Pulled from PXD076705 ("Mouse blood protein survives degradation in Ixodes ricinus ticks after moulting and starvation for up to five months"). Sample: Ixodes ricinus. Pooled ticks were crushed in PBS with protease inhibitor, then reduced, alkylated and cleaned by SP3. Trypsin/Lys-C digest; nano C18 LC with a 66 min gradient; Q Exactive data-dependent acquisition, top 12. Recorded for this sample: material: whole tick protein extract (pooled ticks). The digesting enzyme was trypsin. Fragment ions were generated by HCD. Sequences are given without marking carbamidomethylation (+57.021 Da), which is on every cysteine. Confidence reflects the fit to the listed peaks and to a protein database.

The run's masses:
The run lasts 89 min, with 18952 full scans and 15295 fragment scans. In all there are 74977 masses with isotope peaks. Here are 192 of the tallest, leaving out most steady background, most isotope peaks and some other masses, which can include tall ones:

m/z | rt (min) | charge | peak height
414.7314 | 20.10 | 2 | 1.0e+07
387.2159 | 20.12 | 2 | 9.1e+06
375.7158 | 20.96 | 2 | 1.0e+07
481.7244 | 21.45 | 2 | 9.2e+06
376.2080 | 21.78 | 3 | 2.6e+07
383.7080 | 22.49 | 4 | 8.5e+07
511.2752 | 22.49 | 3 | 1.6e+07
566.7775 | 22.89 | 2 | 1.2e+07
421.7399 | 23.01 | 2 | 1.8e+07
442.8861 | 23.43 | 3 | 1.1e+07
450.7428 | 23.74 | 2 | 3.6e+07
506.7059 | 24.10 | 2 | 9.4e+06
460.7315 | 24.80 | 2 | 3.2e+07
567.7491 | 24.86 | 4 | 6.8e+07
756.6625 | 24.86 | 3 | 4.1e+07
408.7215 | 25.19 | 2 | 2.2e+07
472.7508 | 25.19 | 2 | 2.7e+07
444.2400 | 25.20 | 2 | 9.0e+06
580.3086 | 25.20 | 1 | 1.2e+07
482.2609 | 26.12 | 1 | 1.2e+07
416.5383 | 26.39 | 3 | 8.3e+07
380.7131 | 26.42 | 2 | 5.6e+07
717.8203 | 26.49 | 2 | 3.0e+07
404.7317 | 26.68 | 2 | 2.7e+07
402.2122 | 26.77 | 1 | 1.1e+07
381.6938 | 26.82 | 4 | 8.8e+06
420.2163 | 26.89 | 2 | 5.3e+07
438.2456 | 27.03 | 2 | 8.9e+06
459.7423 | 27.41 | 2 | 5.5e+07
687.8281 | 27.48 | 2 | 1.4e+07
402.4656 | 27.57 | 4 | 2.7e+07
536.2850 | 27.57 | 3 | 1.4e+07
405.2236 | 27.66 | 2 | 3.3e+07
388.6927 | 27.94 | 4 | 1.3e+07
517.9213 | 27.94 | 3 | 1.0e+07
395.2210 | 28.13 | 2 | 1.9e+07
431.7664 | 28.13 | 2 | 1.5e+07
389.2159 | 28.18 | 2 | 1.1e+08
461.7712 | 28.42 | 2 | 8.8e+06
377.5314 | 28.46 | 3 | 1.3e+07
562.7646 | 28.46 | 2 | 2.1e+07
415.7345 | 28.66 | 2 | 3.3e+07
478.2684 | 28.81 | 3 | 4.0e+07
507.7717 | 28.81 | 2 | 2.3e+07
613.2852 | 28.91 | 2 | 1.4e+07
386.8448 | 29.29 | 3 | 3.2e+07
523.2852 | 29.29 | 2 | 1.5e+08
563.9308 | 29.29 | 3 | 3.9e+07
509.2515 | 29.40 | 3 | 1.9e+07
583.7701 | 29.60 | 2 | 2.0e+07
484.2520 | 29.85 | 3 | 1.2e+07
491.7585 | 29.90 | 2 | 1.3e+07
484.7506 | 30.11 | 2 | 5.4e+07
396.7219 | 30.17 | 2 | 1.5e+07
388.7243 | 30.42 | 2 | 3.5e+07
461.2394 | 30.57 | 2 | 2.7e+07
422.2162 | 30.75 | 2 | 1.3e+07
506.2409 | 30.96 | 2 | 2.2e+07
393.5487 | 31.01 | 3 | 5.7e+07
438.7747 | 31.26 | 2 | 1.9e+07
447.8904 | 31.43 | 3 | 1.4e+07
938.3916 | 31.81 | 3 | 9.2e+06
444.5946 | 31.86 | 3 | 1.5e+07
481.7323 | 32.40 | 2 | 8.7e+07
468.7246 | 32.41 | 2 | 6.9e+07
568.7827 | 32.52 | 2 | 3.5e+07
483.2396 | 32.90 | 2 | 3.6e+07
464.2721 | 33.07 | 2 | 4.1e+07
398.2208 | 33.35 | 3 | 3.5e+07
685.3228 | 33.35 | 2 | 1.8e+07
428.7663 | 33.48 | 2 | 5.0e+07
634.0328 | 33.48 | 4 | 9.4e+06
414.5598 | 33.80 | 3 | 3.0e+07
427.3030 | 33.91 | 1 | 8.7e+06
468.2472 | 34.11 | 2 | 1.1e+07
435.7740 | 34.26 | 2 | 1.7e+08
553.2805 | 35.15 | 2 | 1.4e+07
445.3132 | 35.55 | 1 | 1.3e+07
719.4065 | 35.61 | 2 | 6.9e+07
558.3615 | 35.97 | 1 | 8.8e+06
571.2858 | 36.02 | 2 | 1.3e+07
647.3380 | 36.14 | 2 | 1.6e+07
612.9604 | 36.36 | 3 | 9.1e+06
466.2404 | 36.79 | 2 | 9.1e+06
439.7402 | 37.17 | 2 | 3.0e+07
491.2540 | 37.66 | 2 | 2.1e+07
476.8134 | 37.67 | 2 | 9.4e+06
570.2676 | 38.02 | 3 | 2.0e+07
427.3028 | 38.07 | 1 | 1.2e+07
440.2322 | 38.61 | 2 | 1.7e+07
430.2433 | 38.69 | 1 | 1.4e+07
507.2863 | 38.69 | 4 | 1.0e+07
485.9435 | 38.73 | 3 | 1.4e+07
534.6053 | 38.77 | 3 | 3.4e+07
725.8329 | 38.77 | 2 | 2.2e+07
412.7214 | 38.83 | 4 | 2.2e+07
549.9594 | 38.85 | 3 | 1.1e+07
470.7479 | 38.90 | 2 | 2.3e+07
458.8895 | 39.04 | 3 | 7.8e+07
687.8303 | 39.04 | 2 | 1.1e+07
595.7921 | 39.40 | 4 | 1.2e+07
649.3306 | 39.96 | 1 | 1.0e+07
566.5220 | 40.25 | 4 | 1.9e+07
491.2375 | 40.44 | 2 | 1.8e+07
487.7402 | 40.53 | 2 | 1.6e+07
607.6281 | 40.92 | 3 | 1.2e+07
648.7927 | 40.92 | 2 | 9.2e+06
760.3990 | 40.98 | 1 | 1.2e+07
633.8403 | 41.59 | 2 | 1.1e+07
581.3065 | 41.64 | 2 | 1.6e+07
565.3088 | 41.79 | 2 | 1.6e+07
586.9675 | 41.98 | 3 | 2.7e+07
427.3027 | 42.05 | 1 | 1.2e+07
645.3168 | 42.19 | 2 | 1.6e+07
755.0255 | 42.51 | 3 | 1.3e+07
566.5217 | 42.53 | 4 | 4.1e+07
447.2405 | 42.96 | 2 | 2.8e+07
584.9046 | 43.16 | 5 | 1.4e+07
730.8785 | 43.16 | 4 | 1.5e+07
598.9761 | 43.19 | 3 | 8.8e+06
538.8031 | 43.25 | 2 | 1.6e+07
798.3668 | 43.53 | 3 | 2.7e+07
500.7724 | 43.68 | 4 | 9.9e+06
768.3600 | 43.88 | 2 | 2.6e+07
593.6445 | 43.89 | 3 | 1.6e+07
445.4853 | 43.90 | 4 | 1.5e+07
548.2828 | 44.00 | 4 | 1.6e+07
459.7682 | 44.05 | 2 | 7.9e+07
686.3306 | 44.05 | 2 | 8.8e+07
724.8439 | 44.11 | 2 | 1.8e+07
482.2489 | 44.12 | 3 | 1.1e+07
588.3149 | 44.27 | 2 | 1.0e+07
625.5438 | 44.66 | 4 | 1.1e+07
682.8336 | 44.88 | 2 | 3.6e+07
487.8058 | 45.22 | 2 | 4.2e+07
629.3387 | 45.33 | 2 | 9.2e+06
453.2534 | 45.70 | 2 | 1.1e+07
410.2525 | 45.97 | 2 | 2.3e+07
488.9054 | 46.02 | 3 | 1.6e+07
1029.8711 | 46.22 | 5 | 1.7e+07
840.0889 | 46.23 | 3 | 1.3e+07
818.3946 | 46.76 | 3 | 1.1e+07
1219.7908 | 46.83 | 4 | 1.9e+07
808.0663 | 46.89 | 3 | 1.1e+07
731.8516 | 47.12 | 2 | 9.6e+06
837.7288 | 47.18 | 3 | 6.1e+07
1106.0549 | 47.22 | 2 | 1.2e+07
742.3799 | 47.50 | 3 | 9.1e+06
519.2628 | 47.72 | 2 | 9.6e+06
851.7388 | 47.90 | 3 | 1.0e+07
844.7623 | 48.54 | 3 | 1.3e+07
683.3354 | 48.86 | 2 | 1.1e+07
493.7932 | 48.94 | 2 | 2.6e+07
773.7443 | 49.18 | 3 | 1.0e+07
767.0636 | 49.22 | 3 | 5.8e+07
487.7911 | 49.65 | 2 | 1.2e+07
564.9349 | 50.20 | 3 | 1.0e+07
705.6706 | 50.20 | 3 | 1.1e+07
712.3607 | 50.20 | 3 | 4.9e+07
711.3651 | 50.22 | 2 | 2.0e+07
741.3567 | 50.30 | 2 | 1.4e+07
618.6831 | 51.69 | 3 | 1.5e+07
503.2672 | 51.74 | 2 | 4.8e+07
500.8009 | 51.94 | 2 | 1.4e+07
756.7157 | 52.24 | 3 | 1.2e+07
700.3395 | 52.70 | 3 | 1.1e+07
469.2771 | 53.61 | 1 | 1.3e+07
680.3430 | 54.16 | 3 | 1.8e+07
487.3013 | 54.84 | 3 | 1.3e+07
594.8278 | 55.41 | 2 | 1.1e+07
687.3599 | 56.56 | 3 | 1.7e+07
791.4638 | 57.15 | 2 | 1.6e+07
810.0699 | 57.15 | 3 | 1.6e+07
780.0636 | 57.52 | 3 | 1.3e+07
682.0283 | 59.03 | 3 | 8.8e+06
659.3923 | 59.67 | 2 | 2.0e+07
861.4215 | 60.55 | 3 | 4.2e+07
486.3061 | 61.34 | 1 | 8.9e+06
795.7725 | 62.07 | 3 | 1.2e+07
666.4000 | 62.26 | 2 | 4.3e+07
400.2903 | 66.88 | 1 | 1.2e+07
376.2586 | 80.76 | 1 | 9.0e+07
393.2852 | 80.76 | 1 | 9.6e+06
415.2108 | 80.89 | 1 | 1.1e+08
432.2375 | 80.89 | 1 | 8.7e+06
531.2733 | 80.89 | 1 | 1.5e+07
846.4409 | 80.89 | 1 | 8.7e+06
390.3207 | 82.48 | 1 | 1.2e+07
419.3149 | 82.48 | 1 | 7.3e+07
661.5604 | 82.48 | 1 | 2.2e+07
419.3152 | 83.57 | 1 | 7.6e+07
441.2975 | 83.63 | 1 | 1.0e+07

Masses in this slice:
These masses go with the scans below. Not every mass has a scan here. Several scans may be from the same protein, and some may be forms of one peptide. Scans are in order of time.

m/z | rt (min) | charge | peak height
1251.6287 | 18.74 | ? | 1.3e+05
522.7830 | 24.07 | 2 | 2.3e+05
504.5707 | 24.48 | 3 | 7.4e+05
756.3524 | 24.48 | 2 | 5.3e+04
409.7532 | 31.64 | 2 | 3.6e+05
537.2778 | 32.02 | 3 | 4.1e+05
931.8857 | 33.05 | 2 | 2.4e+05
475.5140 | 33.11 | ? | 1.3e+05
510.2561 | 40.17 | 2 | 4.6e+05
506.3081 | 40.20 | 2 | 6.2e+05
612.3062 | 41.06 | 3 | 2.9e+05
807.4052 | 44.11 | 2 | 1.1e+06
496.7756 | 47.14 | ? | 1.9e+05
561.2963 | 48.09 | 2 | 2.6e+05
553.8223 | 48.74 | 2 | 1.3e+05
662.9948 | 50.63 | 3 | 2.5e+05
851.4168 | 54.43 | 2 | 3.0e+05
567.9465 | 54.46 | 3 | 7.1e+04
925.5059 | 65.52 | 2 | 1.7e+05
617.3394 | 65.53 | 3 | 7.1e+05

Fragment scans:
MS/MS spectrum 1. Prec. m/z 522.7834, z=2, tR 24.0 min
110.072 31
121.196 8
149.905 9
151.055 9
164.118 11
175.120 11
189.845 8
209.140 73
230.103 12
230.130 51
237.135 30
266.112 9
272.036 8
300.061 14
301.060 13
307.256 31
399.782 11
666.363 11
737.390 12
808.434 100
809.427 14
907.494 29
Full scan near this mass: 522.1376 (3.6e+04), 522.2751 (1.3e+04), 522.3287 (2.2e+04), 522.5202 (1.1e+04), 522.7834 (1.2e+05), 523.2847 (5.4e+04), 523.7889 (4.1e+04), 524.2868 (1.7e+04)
Likeliest peptide: HVAAYISQR
Posterior probability: 0.99
Peaks accounted for: y1 (175.120), y5 (666.363), y6 (737.390), y7 (808.434), y8 (907.494), b2 (237.135), a2 (209.140), imm. H (110.072)

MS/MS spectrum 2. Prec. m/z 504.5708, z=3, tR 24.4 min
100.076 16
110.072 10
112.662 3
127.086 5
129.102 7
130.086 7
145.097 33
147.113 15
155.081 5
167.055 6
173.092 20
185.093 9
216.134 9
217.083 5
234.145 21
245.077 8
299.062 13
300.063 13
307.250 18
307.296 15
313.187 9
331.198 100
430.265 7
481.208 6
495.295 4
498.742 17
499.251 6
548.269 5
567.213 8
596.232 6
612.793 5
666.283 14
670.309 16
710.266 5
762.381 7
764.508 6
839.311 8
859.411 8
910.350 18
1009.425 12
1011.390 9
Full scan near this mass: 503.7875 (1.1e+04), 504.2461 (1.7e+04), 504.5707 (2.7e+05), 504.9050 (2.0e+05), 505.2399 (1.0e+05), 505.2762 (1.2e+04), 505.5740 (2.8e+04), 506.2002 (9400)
Likeliest peptide: ATDEVHDNEAVPSK
Posterior probability: 0.99
Peaks accounted for: y1 (147.113), y2 (234.145), y3 (331.198), y4 (430.265), y8 (859.411), y9^2 (498.742), y10^2 (548.269), y11^2 (612.793), y12^2 (670.309), b2 (173.092), b9 (1011.390), y1-H2O (129.102), y1-NH3 (130.086), y2-H2O (216.134), y3-H2O (313.187), b2-H2O (155.081), a2 (145.097), internal PS (185.093), internal TD (217.083), internal DE (245.077), imm. H (110.072)

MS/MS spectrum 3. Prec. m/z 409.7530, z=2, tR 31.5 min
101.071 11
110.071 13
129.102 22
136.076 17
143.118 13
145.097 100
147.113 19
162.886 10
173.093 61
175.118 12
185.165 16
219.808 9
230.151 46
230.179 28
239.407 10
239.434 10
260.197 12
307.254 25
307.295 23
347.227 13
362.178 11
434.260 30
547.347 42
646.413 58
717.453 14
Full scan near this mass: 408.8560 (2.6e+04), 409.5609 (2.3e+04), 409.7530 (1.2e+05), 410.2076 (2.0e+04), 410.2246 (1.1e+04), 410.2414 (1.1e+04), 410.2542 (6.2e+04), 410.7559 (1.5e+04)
Likeliest peptide: TAVLSSLK
Posterior probability: 0.99
Peaks accounted for: y1 (147.113), y2 (260.197), y3 (347.227), y4 (434.260), y5 (547.347), y6 (646.413), y7 (717.453), b2 (173.093), y1-H2O (129.102), a2 (145.097)

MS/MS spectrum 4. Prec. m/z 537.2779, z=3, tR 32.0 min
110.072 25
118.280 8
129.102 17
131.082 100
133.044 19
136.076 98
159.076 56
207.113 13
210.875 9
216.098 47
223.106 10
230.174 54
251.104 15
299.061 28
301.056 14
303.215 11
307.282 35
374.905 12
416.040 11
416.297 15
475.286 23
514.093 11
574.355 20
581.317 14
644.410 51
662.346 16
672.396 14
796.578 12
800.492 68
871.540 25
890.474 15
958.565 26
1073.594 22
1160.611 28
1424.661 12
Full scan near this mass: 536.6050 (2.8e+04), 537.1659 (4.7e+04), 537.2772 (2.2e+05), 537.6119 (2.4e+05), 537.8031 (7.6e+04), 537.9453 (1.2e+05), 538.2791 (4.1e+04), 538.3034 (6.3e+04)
Likeliest peptide: SAGAYSDSAGVEVIRK
Posterior probability: 0.99
Peaks accounted for: y2 (303.215), y3 (416.297), y5 (644.410), y7 (800.492), y8 (871.540), y9 (958.565), y10 (1073.594), y11 (1160.611), y12^2 (662.346), b2 (159.076), b3 (216.098), y1-H2O (129.102), a2 (131.082), internal YS-CO (223.106), internal YS (251.104), imm. Y (136.076)

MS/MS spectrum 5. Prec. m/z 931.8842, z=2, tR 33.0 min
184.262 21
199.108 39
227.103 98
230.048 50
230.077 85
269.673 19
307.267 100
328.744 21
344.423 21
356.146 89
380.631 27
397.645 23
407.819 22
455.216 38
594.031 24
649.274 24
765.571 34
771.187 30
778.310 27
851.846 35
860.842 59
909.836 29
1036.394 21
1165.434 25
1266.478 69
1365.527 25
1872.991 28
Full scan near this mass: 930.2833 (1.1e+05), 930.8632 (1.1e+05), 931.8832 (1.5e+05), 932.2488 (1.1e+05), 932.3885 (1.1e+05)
Likeliest peptide: AAPEEVTEEEEEEEDK
Posterior probability: 0.90
Peaks accounted for: y5 (649.274), y6 (778.310), y8 (1036.394), y9 (1165.434), y10 (1266.478), y11 (1365.527), y14^2 (860.842), y14-H2O^2 (851.846), internal PEE (356.146)

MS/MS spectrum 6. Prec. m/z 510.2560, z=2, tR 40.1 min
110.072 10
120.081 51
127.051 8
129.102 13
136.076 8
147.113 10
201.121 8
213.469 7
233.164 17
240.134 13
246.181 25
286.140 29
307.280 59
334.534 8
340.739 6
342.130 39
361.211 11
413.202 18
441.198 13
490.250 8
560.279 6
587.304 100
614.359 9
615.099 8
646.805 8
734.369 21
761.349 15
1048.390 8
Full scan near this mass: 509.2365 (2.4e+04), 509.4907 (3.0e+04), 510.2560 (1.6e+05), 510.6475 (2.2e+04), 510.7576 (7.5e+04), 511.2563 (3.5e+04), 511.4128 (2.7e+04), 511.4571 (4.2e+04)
Likeliest peptide: GDLFPEDVK
Posterior probability: 0.99
Peaks accounted for: y1 (147.113), y2 (246.181), y3 (361.211), y4 (490.250), y5 (587.304), y6 (734.369), b3 (286.140), y1-H2O (129.102), internal PED (342.130), internal PEDV (441.198), imm. F (120.081)

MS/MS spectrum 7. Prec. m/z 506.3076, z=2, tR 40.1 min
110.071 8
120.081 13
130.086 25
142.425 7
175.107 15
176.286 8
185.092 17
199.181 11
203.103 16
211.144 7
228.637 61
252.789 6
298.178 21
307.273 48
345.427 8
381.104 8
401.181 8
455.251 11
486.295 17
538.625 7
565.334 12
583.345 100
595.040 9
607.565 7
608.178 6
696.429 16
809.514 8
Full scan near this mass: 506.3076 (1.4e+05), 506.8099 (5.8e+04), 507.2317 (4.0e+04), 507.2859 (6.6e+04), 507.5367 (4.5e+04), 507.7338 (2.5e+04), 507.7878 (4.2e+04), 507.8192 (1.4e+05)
Likeliest peptide: TTILPPLEK
Posterior probability: 0.99
Peaks accounted for: y4 (486.295), y5 (583.345), y6 (696.429), y7 (809.514), b2 (203.103), y1-NH3 (130.086), y5-H2O (565.334), b2-H2O (185.092), b3-H2O (298.178), a2 (175.107), internal LP (211.144)

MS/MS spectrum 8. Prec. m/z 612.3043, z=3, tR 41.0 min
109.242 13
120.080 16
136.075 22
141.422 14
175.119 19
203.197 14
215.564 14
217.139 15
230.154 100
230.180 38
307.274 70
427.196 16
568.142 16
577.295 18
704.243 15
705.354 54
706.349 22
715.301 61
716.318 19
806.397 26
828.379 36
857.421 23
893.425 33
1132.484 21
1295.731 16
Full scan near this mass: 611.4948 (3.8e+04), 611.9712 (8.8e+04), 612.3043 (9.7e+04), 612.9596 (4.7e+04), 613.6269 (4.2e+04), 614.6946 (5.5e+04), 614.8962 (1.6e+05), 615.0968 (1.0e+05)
Likeliest peptide: AHYEDVLLSTGASESVR via the M+1 peak
Posterior probability: 0.90
Peaks accounted for: y1 (175.119), y5 (577.295), y7 (705.354), y8 (806.397), y9 (893.425), b6 (715.301), b7 (828.379), imm. Y (136.075)

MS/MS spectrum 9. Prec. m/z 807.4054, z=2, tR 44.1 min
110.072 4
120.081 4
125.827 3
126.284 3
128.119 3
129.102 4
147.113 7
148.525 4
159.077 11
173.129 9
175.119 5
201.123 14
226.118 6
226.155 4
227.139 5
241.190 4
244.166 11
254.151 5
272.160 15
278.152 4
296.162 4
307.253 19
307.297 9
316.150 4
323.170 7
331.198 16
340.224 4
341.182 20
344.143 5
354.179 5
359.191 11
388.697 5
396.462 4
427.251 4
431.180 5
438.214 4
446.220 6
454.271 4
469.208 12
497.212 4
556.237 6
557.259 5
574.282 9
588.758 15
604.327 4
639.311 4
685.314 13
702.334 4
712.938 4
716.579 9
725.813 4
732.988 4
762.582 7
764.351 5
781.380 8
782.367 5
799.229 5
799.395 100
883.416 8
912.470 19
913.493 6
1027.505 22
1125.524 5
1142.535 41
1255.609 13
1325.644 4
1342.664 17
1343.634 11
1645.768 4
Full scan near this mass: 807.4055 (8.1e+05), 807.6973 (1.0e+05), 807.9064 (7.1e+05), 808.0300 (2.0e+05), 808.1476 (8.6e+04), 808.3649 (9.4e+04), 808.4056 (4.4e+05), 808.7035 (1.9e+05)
Likeliest peptide: TGLSLDDLPQQDSPK
Posterior probability: 0.99
Peaks accounted for: y1 (147.113), y2 (244.166), y3 (331.198), y4 (446.220), y5 (574.282), y7 (799.395), y9 (1027.505), y10 (1142.535), y11 (1255.609), y12 (1342.664), b2 (159.077), b3 (272.160), b4 (359.191), b7 (702.334), b9 (912.470), y1-H2O (129.102), y2-H2O (226.155), y2-NH3 (227.139), y5-NH3 (557.259), y6-NH3 (685.314), y7-H2O (781.380), y7-NH3 (782.367), b3-H2O (254.151), b4-H2O (341.182), b5-H2O (454.271), internal LS-CO (173.129), internal LS (201.123), internal PQ (226.118), internal SLD (316.150), internal LDD (344.143), internal PQQ (354.179), internal SLDD (431.180), internal PQQD (469.208), internal PQQDS (556.237)

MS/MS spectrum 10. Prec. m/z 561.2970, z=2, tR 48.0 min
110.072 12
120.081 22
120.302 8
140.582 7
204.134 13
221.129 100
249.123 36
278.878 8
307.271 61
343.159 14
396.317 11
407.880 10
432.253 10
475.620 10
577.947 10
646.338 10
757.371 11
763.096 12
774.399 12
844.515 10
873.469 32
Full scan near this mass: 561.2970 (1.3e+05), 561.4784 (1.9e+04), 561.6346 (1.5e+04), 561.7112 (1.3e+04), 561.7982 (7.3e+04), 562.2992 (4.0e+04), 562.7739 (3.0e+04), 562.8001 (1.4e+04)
Likeliest peptide: TFVQDVLDGK
Posterior probability: 0.99
Peaks accounted for: y2 (204.134), y6 (646.338), y7 (774.399), y8 (873.469), b2 (249.123), y7-NH3 (757.371), a2 (221.129), internal VQD (343.159), imm. F (120.081)

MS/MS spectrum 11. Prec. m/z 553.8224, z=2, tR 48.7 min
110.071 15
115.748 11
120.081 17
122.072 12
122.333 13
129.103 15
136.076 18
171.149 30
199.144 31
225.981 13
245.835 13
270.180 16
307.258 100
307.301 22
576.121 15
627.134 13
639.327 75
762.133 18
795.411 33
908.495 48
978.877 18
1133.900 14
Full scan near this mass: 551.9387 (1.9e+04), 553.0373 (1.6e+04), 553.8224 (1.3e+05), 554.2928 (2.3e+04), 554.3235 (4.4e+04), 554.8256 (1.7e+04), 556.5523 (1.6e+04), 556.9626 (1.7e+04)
Likeliest peptide: VVLGVPFYGR
Posterior probability: 0.85
Runners-up: something unlisted 0.15
Peaks accounted for: y5 (639.327), y7 (795.411), y8 (908.495), b2 (199.144), a2 (171.149), internal VLG (270.180), imm. F (120.081), imm. Y (136.076)

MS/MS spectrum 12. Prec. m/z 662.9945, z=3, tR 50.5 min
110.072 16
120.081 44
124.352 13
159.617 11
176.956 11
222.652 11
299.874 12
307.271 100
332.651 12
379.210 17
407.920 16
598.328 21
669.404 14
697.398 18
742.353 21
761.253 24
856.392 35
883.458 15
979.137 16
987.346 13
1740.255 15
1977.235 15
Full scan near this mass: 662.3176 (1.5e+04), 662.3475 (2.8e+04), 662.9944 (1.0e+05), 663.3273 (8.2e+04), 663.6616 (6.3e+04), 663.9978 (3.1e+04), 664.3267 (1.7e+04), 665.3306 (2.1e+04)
Likeliest peptide: ERAQLVADTFNSFEGFR
Posterior probability: 0.90
Peaks accounted for: y3 (379.210), y6 (742.353), y7 (856.392), b5 (598.328), b6 (697.398), b8 (883.458), a6 (669.404), imm. F (120.081)

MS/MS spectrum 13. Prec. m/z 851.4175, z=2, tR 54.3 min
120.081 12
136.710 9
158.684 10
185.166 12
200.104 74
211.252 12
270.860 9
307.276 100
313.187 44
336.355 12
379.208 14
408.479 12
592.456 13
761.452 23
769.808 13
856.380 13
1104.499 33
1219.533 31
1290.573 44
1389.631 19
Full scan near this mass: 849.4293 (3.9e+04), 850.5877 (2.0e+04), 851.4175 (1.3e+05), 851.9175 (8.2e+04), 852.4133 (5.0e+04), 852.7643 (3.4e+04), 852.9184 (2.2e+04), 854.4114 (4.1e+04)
Against scan 12, this peptide measures about 285.14 Da lighter. Shared peaks include that scan's y3 and y7. Moved by the same mass: scan 12's b5 to 313.187 (b3 here).
Likeliest peptide: AQLVADTFNSFEGFR
Posterior probability: 0.99
Peaks accounted for: y3 (379.208), y7 (856.380), y9 (1104.499), y10 (1219.533), y11 (1290.573), y12 (1389.631), b2 (200.104), b3 (313.187), imm. F (120.081)

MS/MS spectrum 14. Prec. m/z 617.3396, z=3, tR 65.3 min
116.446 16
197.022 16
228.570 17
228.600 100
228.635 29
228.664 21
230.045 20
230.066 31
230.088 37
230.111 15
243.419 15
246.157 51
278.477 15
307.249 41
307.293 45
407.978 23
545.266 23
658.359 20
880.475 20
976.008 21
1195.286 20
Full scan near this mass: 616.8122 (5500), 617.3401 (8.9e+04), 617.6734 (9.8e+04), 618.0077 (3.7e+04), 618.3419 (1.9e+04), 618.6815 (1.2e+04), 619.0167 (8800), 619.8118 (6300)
Likeliest peptide: TPPTLEQLLAQLSPDAR
Posterior probability: 0.90
Peaks accounted for: y2 (246.157), y5 (545.266), y6 (658.359), b8 (880.475)

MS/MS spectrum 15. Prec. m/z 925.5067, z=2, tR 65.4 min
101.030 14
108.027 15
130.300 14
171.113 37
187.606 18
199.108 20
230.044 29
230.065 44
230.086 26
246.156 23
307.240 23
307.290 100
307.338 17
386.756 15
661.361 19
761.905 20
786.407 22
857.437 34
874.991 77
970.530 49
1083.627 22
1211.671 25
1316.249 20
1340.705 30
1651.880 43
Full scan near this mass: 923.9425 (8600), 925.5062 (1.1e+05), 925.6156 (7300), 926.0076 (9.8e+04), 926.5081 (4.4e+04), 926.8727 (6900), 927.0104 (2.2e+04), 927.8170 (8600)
Likeliest peptide: TPPTLEQLLAQLSPDAR
Posterior probability: 0.99
Peaks accounted for: y2 (246.156), y7 (786.407), y8 (857.437), y9 (970.530), y10 (1083.627), y11 (1211.671), y12 (1340.705), y15 (1651.880), y16^2 (874.991), b2 (199.108), a2 (171.113)

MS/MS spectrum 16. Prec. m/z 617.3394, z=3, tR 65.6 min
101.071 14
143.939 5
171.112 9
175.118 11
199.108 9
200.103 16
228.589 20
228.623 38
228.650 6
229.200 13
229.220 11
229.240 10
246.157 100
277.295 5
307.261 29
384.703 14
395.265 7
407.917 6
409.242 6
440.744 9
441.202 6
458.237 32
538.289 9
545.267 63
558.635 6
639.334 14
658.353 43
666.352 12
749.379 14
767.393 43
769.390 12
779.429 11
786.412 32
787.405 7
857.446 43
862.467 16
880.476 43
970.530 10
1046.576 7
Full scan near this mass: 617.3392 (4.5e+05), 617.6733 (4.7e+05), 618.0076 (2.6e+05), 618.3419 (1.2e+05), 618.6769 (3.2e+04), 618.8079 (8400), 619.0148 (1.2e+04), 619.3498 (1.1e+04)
Same precursor as scan 14 and at about the same time. Shared peaks include scan 14's b8, y2, y5 and y6.
Likeliest peptide: TPPTLEQLLAQLSPDAR
Posterior probability: 0.99
Peaks accounted for: y1 (175.118), y2 (246.157), y4 (458.237), y5 (545.267), y6 (658.353), y7 (786.412), y8 (857.446), y9 (970.530), b2 (199.108), b6 (639.334), b7 (767.393), b8 (880.476), y7-NH3 (769.390), y7-H2O^2 (384.703), b7-H2O (749.379), b8-H2O (862.467), a2 (171.112), internal AQ (200.103), internal PPTL (409.242), internal PPTLE (538.289), imm. Q (101.071)

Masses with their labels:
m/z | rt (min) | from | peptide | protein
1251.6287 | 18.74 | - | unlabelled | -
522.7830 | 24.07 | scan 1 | HVAAYISQR | alanine transaminase (V5HPG4)
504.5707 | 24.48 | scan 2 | ATDEVHDNEAVPSK | Putative cell wall surface anchor family protein (A0A147BGT1)
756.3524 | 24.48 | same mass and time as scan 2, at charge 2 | ATDEVHDNEAVPSK | Putative cell wall surface anchor family protein (A0A147BGT1)
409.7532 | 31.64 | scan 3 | TAVLSSLK | alanine transaminase (V5HPG4)
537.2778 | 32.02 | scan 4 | SAGAYSDSAGVEVIRK | alanine transaminase (V5HPG4)
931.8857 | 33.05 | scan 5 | AAPEEVTEEEEEEEDK | Protein disulfide-isomerase (V5H808)
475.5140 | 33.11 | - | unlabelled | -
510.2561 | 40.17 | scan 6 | GDLFPEDVK | alanine transaminase (V5HPG4)
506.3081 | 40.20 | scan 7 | TTILPPLEK | alanine transaminase (V5HPG4)
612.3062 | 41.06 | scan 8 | AHYEDVLLSTGASESVR via the M+1 peak | alanine transaminase (V5HPG4)
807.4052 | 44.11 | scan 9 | TGLSLDDLPQQDSPK | Putative cell wall surface anchor family protein (A0A147BGT1)
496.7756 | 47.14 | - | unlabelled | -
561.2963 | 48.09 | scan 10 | TFVQDVLDGK | Protein disulfide-isomerase (V5H808)
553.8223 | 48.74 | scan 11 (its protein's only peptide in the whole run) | VVLGVPFYGR | Putative catalytically inactive chitinase-like lectins (V5H5Z7) (rests on one peptide)
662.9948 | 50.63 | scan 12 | ERAQLVADTFNSFEGFR | alanine transaminase (V5HPG4)
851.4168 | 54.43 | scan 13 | AQLVADTFNSFEGFR | alanine transaminase (V5HPG4)
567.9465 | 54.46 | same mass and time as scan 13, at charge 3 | AQLVADTFNSFEGFR | alanine transaminase (V5HPG4)
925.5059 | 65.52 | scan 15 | TPPTLEQLLAQLSPDAR | Putative cell wall surface anchor family protein (A0A147BGT1)
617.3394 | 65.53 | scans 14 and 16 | TPPTLEQLLAQLSPDAR | Putative cell wall surface anchor family protein (A0A147BGT1)

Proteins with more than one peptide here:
- Scans 1, 3, 4, 6, 7, 8, 12 and 13: 8 peptides of alanine transaminase (V5HPG4). These scans cover residues 103-111, 125-149, 154-170, 384-408 and 472-480 of its 500 residues.
- Scans 2, 9, 14, 15 and 16: 3 peptides of Putative cell wall surface anchor family protein (A0A147BGT1). These scans cover residues 1136-1164 and 1349-1365 of its 1579 residues.
- Scans 5 and 10: 2 peptides of Protein disulfide-isomerase (V5H808). These scans cover residues 339-348 and 478-493 of its 501 residues.